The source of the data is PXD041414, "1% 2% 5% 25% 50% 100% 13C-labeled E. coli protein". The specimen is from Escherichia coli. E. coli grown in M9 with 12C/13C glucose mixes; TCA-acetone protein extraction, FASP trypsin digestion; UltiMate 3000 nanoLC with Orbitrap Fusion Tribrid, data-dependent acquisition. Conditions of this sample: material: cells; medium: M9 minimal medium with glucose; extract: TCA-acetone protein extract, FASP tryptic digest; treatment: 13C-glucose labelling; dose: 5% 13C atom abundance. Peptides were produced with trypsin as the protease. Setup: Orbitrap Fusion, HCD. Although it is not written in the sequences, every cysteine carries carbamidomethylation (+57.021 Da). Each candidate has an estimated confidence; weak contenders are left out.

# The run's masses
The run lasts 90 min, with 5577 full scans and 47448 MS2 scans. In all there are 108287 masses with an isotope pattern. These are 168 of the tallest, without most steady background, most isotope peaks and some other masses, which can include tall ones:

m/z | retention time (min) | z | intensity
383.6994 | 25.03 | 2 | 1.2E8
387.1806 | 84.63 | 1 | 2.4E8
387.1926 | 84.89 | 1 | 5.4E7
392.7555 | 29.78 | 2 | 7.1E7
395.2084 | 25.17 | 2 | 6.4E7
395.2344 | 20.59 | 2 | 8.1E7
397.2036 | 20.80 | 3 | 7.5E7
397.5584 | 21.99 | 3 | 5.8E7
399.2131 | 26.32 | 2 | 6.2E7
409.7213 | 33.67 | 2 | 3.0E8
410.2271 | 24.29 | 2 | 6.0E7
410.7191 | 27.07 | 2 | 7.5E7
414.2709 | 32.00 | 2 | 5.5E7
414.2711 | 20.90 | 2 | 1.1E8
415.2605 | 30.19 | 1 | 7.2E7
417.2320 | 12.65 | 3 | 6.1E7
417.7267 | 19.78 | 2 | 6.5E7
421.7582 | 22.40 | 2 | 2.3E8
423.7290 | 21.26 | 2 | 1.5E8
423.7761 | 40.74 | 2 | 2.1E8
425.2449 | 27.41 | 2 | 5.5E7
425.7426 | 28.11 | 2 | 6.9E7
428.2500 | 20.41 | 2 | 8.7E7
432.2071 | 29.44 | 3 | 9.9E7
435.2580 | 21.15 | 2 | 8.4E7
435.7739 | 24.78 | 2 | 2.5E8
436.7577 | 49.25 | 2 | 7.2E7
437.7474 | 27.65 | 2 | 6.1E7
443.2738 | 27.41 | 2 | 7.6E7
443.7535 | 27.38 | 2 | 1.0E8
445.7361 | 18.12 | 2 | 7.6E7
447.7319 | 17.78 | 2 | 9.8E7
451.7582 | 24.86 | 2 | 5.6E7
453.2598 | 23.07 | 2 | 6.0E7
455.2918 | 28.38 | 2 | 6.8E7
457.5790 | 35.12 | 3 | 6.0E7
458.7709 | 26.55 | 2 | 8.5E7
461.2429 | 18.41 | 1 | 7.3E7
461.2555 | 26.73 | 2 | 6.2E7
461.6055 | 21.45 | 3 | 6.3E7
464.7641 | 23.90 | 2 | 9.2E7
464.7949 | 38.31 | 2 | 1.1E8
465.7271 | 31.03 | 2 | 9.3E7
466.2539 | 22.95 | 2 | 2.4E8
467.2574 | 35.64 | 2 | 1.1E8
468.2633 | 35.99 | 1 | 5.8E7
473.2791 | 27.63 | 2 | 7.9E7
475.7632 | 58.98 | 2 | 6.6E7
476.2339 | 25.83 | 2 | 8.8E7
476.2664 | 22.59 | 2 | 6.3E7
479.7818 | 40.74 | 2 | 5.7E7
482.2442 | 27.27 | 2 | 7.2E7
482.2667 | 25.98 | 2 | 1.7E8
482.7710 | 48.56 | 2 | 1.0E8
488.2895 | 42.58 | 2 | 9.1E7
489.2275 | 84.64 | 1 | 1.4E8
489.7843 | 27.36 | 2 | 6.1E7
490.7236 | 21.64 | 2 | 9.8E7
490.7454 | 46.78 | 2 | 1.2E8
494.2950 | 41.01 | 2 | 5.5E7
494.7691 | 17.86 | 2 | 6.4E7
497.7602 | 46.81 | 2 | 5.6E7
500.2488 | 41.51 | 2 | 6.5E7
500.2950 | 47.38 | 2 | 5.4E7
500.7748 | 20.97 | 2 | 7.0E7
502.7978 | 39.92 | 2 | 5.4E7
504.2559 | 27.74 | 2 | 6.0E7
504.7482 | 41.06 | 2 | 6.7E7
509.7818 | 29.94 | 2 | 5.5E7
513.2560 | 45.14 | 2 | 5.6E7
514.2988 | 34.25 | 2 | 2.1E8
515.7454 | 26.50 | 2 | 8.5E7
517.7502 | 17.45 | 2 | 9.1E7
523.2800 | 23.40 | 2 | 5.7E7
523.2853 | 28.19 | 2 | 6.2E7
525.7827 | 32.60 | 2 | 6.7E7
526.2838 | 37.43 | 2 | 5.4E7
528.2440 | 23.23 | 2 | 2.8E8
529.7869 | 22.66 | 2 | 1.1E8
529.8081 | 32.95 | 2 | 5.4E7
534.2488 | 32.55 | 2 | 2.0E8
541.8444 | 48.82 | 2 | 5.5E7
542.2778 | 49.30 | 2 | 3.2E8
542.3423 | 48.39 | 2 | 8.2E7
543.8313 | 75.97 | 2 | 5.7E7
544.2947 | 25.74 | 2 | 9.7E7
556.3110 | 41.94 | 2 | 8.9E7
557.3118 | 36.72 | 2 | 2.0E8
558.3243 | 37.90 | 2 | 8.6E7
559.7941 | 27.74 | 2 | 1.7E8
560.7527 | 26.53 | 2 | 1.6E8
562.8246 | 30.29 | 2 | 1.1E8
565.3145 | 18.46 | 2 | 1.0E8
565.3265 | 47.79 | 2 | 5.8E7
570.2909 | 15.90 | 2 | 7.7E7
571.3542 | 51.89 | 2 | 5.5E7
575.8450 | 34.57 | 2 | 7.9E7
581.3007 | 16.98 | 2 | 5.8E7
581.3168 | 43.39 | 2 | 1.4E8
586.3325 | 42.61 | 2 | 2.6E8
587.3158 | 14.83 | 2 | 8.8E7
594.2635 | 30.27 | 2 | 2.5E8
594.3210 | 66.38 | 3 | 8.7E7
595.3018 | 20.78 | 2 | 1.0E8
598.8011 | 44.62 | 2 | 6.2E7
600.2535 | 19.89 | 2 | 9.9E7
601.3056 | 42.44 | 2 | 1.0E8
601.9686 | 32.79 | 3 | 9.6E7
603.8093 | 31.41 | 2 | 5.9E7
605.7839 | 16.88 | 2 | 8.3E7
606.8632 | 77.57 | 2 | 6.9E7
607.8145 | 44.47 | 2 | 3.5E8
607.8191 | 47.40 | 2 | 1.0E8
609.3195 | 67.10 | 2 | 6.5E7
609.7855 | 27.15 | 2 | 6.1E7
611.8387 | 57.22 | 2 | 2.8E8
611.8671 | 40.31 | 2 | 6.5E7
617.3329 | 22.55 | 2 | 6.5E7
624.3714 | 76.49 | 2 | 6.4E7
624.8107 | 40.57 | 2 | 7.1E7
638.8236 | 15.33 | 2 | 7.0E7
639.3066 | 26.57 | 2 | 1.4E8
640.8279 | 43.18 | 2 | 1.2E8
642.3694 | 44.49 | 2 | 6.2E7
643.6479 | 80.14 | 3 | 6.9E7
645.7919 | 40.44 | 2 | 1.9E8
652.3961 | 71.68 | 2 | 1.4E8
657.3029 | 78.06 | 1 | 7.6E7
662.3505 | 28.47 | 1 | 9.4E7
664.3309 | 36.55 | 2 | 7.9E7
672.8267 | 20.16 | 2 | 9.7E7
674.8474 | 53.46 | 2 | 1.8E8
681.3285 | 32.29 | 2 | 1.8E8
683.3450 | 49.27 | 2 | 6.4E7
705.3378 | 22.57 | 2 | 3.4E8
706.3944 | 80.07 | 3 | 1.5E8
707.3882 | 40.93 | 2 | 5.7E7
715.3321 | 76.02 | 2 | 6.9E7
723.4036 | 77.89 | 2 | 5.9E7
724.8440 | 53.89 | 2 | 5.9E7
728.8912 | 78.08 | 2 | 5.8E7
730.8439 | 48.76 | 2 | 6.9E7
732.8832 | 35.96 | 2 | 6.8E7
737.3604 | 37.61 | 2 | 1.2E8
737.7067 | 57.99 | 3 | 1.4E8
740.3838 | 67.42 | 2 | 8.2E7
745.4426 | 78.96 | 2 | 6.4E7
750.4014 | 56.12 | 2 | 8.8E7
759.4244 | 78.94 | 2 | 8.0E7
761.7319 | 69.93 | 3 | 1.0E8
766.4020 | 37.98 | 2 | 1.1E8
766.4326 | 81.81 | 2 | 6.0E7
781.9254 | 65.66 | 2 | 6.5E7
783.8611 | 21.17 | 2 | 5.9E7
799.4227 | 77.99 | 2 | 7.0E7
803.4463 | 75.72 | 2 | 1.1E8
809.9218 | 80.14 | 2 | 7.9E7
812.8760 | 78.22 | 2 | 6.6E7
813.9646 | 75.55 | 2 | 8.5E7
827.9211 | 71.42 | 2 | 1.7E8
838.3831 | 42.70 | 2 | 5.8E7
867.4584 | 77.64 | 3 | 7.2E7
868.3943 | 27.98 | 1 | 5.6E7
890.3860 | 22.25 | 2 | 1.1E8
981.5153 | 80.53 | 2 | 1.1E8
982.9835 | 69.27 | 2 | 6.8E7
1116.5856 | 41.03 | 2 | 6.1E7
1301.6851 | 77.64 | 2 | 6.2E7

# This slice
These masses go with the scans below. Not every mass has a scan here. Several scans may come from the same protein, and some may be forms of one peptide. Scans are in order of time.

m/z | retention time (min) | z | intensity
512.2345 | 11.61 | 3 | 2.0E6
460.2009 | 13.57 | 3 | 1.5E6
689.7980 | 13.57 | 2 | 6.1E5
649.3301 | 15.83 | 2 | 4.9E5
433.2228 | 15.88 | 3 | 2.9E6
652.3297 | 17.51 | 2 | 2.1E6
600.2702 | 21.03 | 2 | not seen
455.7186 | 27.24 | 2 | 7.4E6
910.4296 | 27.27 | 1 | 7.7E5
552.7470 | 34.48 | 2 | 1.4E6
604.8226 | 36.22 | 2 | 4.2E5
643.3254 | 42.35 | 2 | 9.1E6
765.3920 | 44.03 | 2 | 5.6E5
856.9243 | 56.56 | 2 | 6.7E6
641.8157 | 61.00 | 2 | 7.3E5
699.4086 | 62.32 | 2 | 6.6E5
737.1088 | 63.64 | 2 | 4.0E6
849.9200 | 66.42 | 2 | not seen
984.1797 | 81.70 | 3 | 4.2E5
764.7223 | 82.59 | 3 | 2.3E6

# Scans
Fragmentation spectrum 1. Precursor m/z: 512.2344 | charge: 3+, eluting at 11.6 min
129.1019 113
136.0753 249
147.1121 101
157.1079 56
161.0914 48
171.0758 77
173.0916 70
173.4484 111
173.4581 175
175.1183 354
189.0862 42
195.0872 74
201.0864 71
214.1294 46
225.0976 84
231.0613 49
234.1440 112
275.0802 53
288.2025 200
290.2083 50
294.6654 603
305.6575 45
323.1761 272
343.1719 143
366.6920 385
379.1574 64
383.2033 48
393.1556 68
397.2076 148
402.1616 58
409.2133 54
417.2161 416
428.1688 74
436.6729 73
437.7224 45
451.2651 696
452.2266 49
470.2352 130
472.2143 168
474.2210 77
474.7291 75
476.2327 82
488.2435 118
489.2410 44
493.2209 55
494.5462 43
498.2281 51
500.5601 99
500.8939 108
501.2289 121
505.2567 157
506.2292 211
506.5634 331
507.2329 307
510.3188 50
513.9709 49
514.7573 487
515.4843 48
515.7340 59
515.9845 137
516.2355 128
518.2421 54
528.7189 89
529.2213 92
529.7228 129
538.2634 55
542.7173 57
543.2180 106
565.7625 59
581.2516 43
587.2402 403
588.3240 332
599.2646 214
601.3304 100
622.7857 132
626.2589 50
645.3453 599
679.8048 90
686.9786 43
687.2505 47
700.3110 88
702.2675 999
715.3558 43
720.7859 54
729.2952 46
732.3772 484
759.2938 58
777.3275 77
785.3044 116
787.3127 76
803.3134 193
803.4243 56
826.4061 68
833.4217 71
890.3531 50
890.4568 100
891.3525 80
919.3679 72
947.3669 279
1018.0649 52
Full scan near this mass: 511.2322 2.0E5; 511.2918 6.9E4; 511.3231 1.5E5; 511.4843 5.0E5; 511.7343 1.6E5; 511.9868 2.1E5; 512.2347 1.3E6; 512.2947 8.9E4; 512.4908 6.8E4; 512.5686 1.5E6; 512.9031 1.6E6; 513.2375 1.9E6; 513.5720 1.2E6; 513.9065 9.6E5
Best candidate: RGEEDDTSGHYLR 99%
From: Molybdenum cofactor biosynthesis protein B (moaB, P0AF00)
Fragment assignments:
702.2675	b6
451.2651	y3
294.6654	y4++
645.3453	y5
732.3772	y6
417.2161	y7++
587.2402	b5
366.6920	y6++
175.1183	y1
588.3240	y4
506.5634	p-H2O+++ 13C
947.3669	b9
323.1761	y5++
136.0753	imm Y
506.2292	p-H2O+++
288.2025	y2
803.3134	b7
472.2143	b4
343.1719	b3
785.3044	b7-H2O
171.0758	int. TS-H2O
474.7291	y8++
195.0872	int. GH
436.6729	b8-H2O++
919.3679	a9
833.4217	y7
393.1556	b7-H2O++
402.1616	b7++
542.7173	b10++
157.1079	y1-H2O
890.3531	b8
231.0613	int. DD
161.0914	int. TS-CO
214.1294	b2
715.3558	y6-NH3
189.0862	int. TS

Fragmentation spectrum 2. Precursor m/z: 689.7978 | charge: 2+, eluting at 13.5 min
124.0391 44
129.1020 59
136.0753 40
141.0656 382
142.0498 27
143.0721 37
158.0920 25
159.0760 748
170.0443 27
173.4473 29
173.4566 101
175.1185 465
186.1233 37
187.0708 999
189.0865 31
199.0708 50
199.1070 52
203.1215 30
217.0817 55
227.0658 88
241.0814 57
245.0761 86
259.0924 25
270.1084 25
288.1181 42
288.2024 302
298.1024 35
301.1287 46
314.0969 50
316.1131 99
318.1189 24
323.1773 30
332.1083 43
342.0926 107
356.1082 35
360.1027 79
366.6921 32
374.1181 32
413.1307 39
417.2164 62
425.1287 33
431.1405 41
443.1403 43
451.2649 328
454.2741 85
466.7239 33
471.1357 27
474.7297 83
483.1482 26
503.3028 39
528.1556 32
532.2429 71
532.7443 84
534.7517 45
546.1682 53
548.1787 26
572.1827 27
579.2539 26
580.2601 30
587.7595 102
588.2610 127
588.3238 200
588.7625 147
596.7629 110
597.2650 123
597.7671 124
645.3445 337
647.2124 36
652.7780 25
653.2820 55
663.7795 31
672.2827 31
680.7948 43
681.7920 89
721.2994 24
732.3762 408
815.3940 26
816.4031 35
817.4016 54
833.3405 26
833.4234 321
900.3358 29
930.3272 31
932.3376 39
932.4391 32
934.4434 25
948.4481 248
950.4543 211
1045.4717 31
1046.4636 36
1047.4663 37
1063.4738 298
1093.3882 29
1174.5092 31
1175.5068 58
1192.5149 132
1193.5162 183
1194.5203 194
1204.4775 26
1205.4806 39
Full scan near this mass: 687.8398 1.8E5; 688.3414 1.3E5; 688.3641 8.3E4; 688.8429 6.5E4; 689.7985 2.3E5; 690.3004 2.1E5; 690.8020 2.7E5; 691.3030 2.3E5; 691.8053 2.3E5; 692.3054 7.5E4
Compared with scan 1, the neutral mass is about 156.10 Da lighter. Shared peaks include that scan's y3, y4, y5, y6, y6++, y7, y7++ and y8++. Shifted by that mass: scan 1's b3 to 187.0708 (b2 here), b4 to 316.1131 (b3 here), b5 to 431.1405 (b4 here), b6 to 546.1682 (b5 here), b7 to 647.2124 (b6 here).
Best candidate: GEEDDTSGHYLR 99%
From: Molybdenum cofactor biosynthesis protein B (moaB, P0AF00)
Fragment assignments:
187.0708	b2
159.0760	a2
175.1185	y1
732.3762	y6
645.3445	y5
451.2649	y3
833.4234	y7
288.2024	y2
1063.4738	y9
948.4481	y8
588.3238	y4
1194.5203	y10 13C2
1193.5162	y10 13C
588.7625	y10-H2O++ 13C2
1192.5149	y10
588.2610	y10-H2O++ 13C
597.7671	y10++ 13C2
597.2650	y10++ 13C
596.7629	y10++
342.0926	int. EDD-H2O
587.7595	y10-H2O++
316.1131	b3
227.0658	int. ED-H2O
245.0761	int. ED
532.7443	y9++ 13C
474.7297	y8++
360.1027	int. EDD
532.2429	y9++
417.2164	y7++
241.0814	int. EE-H2O
217.0817	int. DT
546.1682	b5
199.0708	int. DT-H2O
314.0969	int. DDT-H2O
301.1287	int. HY
680.7948	p-H2O++
332.1083	int. DDT
288.1181	a3
431.1405	b4
136.0753	imm Y
413.1307	b4-H2O
647.2124	b6
356.1082	int. EED-H2O
298.1024	b3-H2O
816.4031	y7-NH3
374.1181	int. EED
366.6921	y6++
528.1556	b5-H2O
189.0865	int. TS
1174.5092	y10-H2O
1045.4717	y9-H2O
1204.4775	b11
259.0924	int. EE
158.0920	y1-NH3
652.7780	y11-NH3++

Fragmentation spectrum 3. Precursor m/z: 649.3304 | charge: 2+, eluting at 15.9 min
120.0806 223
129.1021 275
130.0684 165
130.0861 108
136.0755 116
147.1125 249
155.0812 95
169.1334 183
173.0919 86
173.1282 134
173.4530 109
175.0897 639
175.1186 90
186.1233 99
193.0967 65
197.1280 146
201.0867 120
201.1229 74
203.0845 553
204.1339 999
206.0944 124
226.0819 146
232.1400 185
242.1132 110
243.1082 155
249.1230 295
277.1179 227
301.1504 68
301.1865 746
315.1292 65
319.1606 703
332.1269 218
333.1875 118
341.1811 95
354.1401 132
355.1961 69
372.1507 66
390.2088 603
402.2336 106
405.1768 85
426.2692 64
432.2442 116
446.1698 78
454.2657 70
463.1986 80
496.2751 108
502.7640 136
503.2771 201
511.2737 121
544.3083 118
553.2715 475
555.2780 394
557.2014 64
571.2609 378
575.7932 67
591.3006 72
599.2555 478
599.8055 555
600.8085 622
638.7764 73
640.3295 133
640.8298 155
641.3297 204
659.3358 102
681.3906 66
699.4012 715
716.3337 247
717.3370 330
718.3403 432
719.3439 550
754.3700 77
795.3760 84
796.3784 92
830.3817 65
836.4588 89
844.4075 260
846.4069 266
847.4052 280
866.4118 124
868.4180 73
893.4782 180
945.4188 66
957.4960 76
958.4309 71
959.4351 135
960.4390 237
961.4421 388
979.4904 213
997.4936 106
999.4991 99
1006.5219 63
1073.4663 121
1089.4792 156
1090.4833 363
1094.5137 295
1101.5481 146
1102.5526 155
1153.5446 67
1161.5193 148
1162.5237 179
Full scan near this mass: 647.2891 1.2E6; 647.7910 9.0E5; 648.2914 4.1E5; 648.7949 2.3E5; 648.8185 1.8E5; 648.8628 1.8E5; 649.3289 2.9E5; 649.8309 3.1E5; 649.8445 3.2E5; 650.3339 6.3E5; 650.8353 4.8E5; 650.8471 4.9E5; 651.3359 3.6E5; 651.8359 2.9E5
Best candidate: FEQGHPVALN(deam)GK 99%
From: Argininosuccinate synthase (argG, Q8X9M0)
Fragment assignments:
204.1339	y2
699.4012	y7
319.1606	y3
599.2555	b5
571.2609	a5
249.1230	a2
1094.5137	b10
129.1021	y1-H2O
147.1125	y1
277.1179	b2
120.0806	imm F
979.4904	b9
641.3297	p-H2O++ 13C2
503.2771	y5
893.4782	y9
640.8298	p-H2O++ 13C
502.7640	y10-NH3++
640.3295	p-H2O++
866.4118	b8
511.2737	y10++
432.2442	y4
130.0861	y1-NH3
496.2751	int. PVALN(deam)
186.1233	y2-H2O
836.4588	y8
405.1768	b3
795.3760	b7
301.1504	y3-H2O
575.7932	y11++
315.1292	int. EQG

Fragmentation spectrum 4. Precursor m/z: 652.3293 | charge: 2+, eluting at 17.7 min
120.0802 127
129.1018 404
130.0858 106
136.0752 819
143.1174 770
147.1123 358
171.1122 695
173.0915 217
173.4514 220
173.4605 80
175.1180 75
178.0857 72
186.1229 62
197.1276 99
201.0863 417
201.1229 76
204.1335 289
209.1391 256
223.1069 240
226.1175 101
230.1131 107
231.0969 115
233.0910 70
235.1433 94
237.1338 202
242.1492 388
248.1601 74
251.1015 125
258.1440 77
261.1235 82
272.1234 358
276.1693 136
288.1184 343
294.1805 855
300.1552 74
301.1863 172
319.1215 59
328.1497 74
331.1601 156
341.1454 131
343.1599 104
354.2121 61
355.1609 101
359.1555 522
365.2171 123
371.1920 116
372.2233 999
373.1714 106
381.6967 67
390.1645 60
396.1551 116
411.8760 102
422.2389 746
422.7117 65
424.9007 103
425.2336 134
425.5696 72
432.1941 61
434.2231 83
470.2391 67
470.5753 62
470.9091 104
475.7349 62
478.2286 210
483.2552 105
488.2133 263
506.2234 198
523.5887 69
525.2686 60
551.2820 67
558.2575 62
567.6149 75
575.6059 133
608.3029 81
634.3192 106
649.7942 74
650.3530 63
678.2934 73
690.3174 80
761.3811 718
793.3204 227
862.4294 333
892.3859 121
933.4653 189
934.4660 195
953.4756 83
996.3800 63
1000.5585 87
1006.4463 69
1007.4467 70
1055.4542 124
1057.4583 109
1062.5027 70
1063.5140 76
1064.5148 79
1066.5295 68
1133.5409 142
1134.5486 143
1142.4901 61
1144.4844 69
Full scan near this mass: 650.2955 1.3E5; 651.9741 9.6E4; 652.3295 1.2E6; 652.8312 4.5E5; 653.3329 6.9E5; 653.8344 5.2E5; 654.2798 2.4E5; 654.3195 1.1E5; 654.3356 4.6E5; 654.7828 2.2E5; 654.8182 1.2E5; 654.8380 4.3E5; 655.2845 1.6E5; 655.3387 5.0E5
Best candidate: AVAEATPYEPAGK 99%
From: PTS system fructose-specific EIIB'BC component (fruA, P20966)
Fragment assignments:
372.2233	y4
136.0752	imm Y
143.1174	a2
761.3811	y7
171.1122	b2
129.1018	y1-H2O
242.1492	b3
147.1123	y1
272.1234	int. AEA
862.4294	y8
204.1335	y2
934.4660	y9 13C
933.4653	y9
1134.5486	y11 13C
1133.5409	y11
371.1920	b4
373.1714	int. AEAT
130.0858	y1-NH3
483.2552	y5-H2O
226.1175	int. PAG
355.1609	int. EPAG
1064.5148	y10 13C2
258.1440	y3-NH3
1063.5140	y10 13C
300.1552	int. VAE
1062.5027	y10
422.7117	y8-H2O++
186.1229	y2-H2O
558.2575	int. PYEPA
354.2121	y4-H2O
390.1645	int. PYE
525.2686	b6-H2O

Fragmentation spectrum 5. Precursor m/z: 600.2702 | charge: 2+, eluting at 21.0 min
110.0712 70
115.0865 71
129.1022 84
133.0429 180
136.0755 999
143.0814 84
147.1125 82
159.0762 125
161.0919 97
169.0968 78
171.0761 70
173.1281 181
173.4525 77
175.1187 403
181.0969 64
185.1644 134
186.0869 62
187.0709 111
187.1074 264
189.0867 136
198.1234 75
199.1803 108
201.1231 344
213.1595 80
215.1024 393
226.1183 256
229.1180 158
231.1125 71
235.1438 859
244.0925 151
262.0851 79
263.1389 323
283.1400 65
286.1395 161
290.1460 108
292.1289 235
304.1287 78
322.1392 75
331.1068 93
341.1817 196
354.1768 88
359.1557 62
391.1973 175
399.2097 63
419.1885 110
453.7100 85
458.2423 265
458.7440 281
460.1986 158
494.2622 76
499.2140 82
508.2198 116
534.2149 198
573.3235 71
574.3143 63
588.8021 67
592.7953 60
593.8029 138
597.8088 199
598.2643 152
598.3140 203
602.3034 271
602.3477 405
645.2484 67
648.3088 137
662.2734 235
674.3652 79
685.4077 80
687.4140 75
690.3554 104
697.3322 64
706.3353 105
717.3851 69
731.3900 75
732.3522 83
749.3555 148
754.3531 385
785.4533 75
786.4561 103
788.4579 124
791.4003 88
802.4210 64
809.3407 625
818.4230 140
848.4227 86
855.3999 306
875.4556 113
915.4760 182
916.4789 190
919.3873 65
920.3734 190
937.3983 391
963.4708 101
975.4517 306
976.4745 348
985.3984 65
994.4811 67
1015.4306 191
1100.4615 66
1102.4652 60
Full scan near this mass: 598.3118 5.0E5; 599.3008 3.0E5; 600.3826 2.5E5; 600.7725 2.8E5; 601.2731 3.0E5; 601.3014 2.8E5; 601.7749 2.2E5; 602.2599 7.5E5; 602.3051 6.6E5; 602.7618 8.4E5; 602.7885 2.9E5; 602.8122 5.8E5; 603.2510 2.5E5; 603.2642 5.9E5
Best candidate: VYQFQDEDR 99%
From: Stress response kinase A (srkA, Q8X8H9)
Fragment assignments:
136.0755	imm Y
235.1438	a2
809.3407	y6
175.1187	y1
937.3983	y7
263.1389	b2
662.2734	y5
534.2149	y4
920.3734	y7-NH3
391.1973	b3
460.1986	y7-H2O++
648.3088	b5-H2O
419.1885	y3
290.1460	y2
645.2484	y5-NH3
1100.4615	y8
919.3873	y7-H2O

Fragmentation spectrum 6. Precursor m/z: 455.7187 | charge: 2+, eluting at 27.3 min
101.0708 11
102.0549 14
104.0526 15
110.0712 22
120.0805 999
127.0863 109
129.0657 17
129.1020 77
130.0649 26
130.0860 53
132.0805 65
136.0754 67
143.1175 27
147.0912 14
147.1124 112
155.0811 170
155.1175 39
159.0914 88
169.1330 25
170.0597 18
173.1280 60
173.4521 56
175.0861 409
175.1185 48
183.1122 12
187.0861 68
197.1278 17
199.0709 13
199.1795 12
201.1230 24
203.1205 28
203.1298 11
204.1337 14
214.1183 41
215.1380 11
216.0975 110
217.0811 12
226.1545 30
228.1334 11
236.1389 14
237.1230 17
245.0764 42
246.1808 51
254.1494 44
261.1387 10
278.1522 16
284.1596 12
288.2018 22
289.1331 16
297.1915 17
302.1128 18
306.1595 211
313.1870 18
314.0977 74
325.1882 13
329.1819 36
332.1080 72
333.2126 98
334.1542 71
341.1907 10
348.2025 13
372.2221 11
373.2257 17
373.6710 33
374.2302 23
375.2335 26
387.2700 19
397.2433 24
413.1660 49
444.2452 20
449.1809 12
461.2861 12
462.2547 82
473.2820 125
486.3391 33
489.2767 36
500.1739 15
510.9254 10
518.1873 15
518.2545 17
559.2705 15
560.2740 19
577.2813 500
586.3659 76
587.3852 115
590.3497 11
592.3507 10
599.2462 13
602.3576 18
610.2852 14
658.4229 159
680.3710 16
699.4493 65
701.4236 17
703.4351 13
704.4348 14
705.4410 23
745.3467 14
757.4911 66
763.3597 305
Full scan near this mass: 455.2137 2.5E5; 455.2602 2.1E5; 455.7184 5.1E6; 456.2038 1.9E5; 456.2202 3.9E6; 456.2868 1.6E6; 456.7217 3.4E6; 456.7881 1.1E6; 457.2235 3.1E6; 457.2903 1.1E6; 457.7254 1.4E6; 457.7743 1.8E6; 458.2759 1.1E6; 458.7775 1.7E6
Best candidate: FWDESVK 99%
From: Argininosuccinate synthase (argG, Q8X9M0)
Fragment assignments:
120.0805	imm F
577.2813	y5
763.3597	y6
306.1595	a2
147.1124	y1
333.2126	y3
159.0914	imm W
462.2547	y4
129.1020	y1-H2O
314.0977	int. DES-H2O
332.1080	int. DES
334.1542	b2
130.0860	y1-NH3
246.1808	y2
245.0764	int. DE
373.6710	y6-NH3++
444.2452	y4-H2O
302.1128	int. WD
518.1873	int. WDES
559.2705	y5-H2O
745.3467	y6-H2O
102.0549	imm E
199.0709	int. ES-H2O
449.1809	b3
217.0811	int. ES
Probably mixed in: GPVATVLVR (2+), giving b2 155.0811, y1 175.1185, b3 254.1494, b4 325.1882, y3 387.2700, y4 486.3391, y5 587.3852, y6 658.4229, y7 757.4911

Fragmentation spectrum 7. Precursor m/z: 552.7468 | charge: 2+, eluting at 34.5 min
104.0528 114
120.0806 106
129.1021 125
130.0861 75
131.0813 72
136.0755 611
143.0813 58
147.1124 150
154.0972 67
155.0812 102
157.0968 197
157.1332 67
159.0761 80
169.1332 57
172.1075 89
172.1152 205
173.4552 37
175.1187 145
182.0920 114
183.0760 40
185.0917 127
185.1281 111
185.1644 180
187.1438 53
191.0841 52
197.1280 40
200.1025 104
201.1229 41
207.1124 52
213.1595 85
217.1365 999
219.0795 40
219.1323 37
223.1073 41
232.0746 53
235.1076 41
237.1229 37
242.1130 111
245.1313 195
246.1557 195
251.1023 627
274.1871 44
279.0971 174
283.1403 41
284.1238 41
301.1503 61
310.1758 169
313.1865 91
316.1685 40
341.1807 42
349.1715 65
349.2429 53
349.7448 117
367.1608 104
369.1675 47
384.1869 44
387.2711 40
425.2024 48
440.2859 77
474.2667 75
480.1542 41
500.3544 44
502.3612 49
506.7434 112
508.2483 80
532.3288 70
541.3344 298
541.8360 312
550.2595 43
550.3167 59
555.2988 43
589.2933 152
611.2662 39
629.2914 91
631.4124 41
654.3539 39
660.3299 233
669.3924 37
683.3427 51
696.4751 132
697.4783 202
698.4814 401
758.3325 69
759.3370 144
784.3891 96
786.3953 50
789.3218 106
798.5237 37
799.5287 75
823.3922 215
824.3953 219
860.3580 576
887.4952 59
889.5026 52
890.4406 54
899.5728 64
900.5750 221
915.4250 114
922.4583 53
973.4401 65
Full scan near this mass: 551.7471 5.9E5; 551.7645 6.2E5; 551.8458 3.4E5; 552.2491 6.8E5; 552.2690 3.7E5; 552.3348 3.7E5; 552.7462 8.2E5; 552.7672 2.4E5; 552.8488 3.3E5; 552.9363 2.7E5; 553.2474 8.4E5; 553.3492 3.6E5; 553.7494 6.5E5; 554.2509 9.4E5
Best candidate: MIACGFDYK 99%
From: Argininosuccinate synthase (argG, Q8X9M0)
Fragment assignments:
217.1365	a2
136.0755	imm Y
860.3580	y7
245.1313	b2
310.1758	y2
147.1124	y1
129.1021	y1-H2O
104.0528	imm M
789.3218	y6
120.0806	imm F
629.2914	y5
130.0861	y1-NH3
973.4401	y8
425.2024	y3
480.1542	int. CGFD
316.1685	b3

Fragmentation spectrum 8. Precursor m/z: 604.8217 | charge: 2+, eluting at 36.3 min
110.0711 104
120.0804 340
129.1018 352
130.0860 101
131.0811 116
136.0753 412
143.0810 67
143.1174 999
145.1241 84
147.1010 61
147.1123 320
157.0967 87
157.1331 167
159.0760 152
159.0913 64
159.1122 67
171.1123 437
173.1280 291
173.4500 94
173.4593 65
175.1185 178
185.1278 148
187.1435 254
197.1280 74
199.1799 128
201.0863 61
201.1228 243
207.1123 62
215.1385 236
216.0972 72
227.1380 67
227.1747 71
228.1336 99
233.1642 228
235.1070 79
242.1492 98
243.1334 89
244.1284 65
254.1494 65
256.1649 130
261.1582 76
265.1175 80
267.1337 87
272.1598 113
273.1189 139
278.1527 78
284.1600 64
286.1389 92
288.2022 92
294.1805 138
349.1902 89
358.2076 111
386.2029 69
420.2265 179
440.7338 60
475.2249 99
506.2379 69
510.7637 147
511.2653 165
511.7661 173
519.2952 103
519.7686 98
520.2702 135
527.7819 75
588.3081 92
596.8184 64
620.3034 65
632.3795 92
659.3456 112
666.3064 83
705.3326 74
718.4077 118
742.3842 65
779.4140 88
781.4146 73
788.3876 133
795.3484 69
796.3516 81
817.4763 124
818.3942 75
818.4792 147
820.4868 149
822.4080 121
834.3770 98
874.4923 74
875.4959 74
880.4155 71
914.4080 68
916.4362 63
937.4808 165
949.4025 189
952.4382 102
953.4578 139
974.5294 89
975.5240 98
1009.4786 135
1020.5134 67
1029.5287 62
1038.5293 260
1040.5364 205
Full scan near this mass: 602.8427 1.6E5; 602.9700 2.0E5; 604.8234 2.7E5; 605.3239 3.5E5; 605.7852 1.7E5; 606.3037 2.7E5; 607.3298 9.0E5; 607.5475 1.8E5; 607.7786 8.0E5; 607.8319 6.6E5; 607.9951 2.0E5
Best candidate: AVTGTM(ox)LVAAMK 99%
From: Argininosuccinate synthase (argG, Q8X9M0)
Fragment assignments:
143.1174	a2
171.1123	b2
129.1018	y1-H2O
147.1123	y1
1038.5293	y10
420.2265	y4
511.7661	y10-H2O++ 13C2
511.2653	y10-H2O++ 13C
937.4808	y9
510.7637	y10-H2O++
272.1598	b3
519.2952	y5
130.0860	y1-NH3
975.5240	y10-CH4SO 13C
242.1492	int. VAA
519.7686	y10++
632.3795	y6
349.1902	y3
974.5294	y10-CH4SO
779.4140	y7
278.1527	y2
1020.5134	y10-H2O
254.1494	b3-H2O
440.7338	y8++

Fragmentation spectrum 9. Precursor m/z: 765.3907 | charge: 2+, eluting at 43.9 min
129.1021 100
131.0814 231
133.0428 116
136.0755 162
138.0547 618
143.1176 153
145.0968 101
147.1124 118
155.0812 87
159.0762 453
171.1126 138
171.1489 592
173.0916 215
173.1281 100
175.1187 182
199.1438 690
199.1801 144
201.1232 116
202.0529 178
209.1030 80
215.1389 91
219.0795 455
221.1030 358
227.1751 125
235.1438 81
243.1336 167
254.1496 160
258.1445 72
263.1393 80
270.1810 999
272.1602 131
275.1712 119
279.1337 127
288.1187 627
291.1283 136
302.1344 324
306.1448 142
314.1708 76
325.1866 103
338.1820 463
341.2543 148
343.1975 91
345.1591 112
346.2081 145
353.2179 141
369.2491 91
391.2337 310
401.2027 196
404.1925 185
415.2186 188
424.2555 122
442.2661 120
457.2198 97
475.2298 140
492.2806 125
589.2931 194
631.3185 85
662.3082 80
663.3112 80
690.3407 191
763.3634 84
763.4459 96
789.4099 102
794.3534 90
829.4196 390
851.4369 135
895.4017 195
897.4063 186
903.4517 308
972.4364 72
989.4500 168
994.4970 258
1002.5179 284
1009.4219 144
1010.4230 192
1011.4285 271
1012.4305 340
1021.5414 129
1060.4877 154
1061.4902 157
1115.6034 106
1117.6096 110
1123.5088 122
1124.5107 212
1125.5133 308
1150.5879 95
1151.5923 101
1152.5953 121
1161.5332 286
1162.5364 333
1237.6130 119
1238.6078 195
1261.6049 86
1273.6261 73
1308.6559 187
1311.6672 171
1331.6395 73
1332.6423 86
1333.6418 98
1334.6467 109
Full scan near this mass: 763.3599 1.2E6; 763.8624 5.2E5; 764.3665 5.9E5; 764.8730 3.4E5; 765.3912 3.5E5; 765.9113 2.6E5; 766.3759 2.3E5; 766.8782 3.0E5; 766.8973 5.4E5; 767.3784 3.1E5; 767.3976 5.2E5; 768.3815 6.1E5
Best candidate: VVAVTACPTGVAHTF 99%
From: PTS system fructose-specific EIIB'BC component (fruA, P20966)
Fragment assignments:
270.1810	b3
199.1438	b2
171.1489	a2
829.4196	y8
1162.5364	y11 13C
1161.5332	y11
404.1925	y3
989.4500	y9
254.1496	int. AVT-H2O
1061.4902	y10 13C
1060.4877	y10
341.2543	a4
475.2298	y4
272.1602	int. AVT
133.0428	imm C(cam)
1334.6467	y13 13C3
1333.6418	y13 13C2
457.2198	y4-H2O
369.2491	b4
343.1975	int. AVTA
1332.6423	y13 13C
631.3185	y6
1331.6395	y13
258.1445	int. TGV

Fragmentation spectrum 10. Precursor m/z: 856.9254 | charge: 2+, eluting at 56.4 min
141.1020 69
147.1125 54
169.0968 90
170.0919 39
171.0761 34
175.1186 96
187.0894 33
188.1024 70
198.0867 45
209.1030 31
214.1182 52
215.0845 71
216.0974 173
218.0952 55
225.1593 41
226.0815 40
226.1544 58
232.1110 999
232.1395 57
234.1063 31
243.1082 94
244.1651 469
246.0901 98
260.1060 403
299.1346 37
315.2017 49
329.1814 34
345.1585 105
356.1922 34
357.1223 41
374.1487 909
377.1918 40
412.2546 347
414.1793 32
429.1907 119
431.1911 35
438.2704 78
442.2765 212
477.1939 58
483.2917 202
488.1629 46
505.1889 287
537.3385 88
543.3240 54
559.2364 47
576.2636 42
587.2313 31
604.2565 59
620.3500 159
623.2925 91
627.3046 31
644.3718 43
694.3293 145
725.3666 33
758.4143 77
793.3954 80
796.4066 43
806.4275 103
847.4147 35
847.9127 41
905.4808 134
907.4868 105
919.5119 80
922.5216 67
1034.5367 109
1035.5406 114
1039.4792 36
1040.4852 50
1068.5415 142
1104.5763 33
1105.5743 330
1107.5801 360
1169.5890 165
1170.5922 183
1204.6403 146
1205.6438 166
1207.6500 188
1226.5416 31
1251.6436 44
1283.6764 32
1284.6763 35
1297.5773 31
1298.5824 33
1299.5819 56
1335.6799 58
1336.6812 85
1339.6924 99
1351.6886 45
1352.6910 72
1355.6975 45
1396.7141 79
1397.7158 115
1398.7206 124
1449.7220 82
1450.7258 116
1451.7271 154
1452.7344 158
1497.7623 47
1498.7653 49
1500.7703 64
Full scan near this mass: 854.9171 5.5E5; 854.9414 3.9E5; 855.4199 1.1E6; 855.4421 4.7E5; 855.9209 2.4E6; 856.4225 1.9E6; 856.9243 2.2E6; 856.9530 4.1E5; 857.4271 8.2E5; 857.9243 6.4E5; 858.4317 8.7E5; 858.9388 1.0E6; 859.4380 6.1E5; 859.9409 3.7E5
Best candidate: NTTGGLTYFNTTPLGR 90%
From: Argininosuccinate synthase (argG, Q8X9M0)
Fragment assignments:
442.2765	y4
1170.5922	y10 13C
216.0974	b2
1169.5890	y10
1068.5415	y9
905.4808	y8
1398.7206	y13 13C2
1397.7158	y13 13C
1339.6924	y12
175.1186	y1
1396.7141	y13
758.4143	y7
188.1024	a2
232.1395	y2
543.3240	y5
1498.7653	y14 13C
1497.7623	y14
198.0867	b2-H2O
644.3718	y6
299.1346	b3-H2O
431.1911	b5
627.3046	b7-H2O

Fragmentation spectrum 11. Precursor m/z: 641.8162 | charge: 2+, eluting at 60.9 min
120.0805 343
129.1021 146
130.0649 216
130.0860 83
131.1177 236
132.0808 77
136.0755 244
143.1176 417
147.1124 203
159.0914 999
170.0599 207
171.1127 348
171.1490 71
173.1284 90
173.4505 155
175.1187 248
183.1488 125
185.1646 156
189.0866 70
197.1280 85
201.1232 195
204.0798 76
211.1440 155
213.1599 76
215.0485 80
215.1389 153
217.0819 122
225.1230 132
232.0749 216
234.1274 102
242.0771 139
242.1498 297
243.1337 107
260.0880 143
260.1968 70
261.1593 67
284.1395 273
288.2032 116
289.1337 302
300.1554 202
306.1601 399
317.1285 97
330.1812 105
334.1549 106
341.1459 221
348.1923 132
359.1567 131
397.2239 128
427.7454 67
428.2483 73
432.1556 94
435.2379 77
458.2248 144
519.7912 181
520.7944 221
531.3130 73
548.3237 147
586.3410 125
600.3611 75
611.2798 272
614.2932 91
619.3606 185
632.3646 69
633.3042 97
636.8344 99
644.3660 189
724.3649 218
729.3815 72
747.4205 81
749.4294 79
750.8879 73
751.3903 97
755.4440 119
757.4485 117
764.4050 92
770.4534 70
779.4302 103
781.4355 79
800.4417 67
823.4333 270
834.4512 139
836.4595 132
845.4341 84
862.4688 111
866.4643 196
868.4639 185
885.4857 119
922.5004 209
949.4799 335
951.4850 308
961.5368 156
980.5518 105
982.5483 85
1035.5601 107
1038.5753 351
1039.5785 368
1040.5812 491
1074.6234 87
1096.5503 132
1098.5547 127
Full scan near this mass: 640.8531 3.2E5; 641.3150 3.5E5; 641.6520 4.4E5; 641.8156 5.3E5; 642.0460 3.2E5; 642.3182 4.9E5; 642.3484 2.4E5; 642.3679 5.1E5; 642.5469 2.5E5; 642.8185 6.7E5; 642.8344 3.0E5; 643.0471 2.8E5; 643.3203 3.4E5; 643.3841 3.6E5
Best candidate: WFDSQALM(ox)LR 99%
From: Argininosuccinate synthase (argG, Q8X9M0)
Fragment assignments:
159.0914	imm W
306.1601	a2
120.0805	imm F
949.4799	y8
175.1187	y1
619.3606	y5
548.3237	y4
834.4512	y7
1096.5503	y9
885.4857	y8-CH4SO
288.2032	y2
334.1549	b2
633.3042	p-NH3++
747.4205	y6
435.2379	y3
770.4534	y7-CH4SO

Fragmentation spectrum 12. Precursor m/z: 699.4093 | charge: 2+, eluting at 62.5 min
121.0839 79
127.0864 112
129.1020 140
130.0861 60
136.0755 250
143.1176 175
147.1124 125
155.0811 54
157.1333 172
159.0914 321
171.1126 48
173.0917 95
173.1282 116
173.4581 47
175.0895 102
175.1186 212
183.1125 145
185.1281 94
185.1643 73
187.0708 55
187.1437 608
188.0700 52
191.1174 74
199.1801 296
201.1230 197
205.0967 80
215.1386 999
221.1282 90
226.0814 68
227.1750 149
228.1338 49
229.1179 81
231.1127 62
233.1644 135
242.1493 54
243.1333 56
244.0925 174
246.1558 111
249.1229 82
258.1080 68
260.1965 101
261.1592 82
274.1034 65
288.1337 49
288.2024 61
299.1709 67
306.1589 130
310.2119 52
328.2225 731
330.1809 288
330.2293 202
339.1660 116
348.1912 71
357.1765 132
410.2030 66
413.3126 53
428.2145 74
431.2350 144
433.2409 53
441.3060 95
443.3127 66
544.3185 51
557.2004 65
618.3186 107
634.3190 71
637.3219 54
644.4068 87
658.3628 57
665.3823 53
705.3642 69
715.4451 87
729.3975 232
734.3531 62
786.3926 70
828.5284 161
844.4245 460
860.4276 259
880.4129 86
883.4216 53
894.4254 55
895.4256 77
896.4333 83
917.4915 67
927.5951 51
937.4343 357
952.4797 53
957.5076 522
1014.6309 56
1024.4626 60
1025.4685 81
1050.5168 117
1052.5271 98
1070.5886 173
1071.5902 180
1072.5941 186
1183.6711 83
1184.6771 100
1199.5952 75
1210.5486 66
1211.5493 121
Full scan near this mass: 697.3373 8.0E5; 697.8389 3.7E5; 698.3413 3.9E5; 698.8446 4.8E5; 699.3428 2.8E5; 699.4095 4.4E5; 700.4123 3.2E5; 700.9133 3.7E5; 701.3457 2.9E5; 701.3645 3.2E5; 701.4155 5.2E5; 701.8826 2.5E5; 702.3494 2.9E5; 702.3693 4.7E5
Best candidate: TLLIIDANLGQAR 99%
From: PTS system fructose-specific EIIB'BC component (fruA, P20966)
Fragment assignments:
215.1386	b2
328.2225	b3
187.1437	a2
957.5076	y9
844.4245	y8
729.3975	y7
175.1186	y1
1072.5941	y10 13C2
1071.5902	y10 13C
1070.5886	y10
431.2350	y4
246.1558	y2
1184.6771	y11 13C
441.3060	b4
1183.6711	y11
299.1709	int. ANL
658.3628	y6
413.3126	a4
310.2119	b3-H2O
544.3185	y5

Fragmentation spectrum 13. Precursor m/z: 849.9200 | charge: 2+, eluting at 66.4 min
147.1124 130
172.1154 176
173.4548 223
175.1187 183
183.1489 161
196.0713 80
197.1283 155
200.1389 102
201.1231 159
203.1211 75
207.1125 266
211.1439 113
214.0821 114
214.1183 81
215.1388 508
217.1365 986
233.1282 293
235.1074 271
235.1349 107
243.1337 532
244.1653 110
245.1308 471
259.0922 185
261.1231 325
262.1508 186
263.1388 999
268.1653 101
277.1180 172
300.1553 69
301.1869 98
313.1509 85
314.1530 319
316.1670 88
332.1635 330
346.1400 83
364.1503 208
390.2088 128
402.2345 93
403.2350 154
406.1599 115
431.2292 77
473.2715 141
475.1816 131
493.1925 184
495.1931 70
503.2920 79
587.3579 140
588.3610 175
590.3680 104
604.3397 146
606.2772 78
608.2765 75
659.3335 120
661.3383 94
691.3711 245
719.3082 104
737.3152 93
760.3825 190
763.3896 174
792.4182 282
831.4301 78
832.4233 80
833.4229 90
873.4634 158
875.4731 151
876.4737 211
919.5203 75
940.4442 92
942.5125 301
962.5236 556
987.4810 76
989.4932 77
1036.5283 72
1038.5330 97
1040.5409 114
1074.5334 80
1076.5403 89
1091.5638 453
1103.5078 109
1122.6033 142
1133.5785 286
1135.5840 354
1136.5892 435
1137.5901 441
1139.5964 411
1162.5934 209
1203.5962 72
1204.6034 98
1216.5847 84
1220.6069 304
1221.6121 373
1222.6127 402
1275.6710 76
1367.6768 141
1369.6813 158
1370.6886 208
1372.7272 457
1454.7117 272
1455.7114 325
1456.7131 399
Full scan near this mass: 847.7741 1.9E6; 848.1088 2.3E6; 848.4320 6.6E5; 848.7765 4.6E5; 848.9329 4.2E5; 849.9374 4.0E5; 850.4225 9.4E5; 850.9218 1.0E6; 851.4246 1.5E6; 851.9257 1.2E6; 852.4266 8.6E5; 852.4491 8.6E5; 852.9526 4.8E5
Best candidate: MLSFEEIGTSTLQSR 99%
From: Molybdenum cofactor biosynthesis protein B (moaB, P0AF00)
Fragment assignments:
217.1365	a2
962.5236	y9
245.1308	b2
1091.5638	y10
1222.6127	y11 13C2
1456.7131	y13 13C2
1221.6121	y11 13C
332.1635	b3
1455.7114	y13 13C
314.1530	b3-H2O
1220.6069	y11
792.4182	y7
1454.7117	y13
691.3711	y6
364.1503	int. SFE
262.1508	y2
493.1925	int. SFEE
175.1187	y1
604.3397	y5
1367.6768	y12
390.2088	y3
406.1599	int. FEE
719.3082	b6-H2O
737.3152	b6
346.1400	int. SFE-H2O
1074.5334	y10-NH3
503.2920	y4
831.4301	y8-H2O
608.2765	b5
300.1553	int. EIG

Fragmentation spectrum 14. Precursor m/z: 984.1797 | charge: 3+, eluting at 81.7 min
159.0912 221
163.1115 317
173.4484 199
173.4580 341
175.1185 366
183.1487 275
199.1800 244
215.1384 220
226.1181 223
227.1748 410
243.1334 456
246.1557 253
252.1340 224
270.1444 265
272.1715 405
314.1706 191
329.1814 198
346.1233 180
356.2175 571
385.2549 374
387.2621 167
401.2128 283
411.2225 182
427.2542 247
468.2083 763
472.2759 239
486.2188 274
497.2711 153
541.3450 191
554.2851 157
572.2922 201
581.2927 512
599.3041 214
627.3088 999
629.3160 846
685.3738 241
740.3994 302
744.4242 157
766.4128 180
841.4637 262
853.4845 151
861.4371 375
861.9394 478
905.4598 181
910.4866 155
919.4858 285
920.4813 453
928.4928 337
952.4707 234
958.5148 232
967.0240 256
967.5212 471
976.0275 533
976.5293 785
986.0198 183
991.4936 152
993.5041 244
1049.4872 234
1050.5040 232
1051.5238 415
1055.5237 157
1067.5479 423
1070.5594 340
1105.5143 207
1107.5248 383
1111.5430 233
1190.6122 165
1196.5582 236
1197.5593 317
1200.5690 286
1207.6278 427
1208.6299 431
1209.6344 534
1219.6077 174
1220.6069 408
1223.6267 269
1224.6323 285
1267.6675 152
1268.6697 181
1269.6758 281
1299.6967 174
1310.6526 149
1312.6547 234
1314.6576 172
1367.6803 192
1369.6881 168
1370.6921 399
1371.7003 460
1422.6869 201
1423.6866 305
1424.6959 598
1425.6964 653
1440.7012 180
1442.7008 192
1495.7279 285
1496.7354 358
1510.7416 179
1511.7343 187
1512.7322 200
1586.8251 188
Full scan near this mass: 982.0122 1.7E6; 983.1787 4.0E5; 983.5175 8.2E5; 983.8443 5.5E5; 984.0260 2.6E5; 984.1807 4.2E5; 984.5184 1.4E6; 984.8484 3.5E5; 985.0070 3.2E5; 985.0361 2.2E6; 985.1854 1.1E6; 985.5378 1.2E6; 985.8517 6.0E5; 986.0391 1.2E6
Best candidate: TEDILLLQTNPQWQSIFDTYGVLPR with an M+3 precursor 85%
From: Phosphatidylglycerol--prolipoprotein diacylglyceryl transferase (lgt, P60956)
Fragment assignments:
920.4813	y8
1067.5479	y9
272.1715	y2
385.2549	y3
175.1185	y1
1269.6758	y11 13C2
685.3738	b6
952.4707	y16-NH3++
159.0912	imm W
572.2922	b5
541.3450	y5
1268.6697	y11 13C
346.1233	b3
554.2851	b5-H2O
1267.6675	y11

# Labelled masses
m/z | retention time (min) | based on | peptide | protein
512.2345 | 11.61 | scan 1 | RGEEDDTSGHYLR | moaB
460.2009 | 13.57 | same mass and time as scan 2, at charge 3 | GEEDDTSGHYLR | moaB
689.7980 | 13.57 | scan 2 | GEEDDTSGHYLR | moaB
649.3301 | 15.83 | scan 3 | FEQGHPVALN(deam)GK | argG
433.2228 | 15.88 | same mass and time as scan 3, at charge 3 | FEQGHPVALN(deam)GK | argG
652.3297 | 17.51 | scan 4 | AVAEATPYEPAGK | fruA
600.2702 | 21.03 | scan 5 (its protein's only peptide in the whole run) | VYQFQDEDR | srkA (rests on one peptide)
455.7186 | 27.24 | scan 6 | FWDESVK | argG
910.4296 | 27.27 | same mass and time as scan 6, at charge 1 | FWDESVK | argG
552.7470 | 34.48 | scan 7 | MIACGFDYK | argG
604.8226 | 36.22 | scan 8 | AVTGTM(ox)LVAAMK | argG
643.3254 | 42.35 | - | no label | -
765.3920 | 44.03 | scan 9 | VVAVTACPTGVAHTF | fruA
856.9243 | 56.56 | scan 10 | NTTGGLTYFNTTPLGR | argG
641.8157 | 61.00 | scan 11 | WFDSQALM(ox)LR | argG
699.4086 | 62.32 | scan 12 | TLLIIDANLGQAR | fruA
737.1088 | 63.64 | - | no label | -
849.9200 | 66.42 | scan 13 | MLSFEEIGTSTLQSR | moaB
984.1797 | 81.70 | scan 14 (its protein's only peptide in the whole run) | TEDILLLQTNPQWQSIFDTYGVLPR with an M+3 precursor | lgt (rests on one peptide)
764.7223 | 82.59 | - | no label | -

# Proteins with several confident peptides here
- Scans 1, 2 and 13: 3 peptides of Molybdenum cofactor biosynthesis protein B (moaB, P0AF00). These scans cover residues 22-34 and 108-122 of its 170 residues.
- Scans 3, 6, 7, 8, 10 and 11: 6 peptides of Argininosuccinate synthase (argG, Q8X9M0). These scans cover residues 92-119, 176-184, 225-231, 241-252 and 336-345 of its 447 residues.
- Scans 4, 9 and 12: 3 peptides of PTS system fructose-specific EIIB'BC component (fruA, P20966). These scans cover residues 3-15, 106-120 and 199-211 of its 563 residues.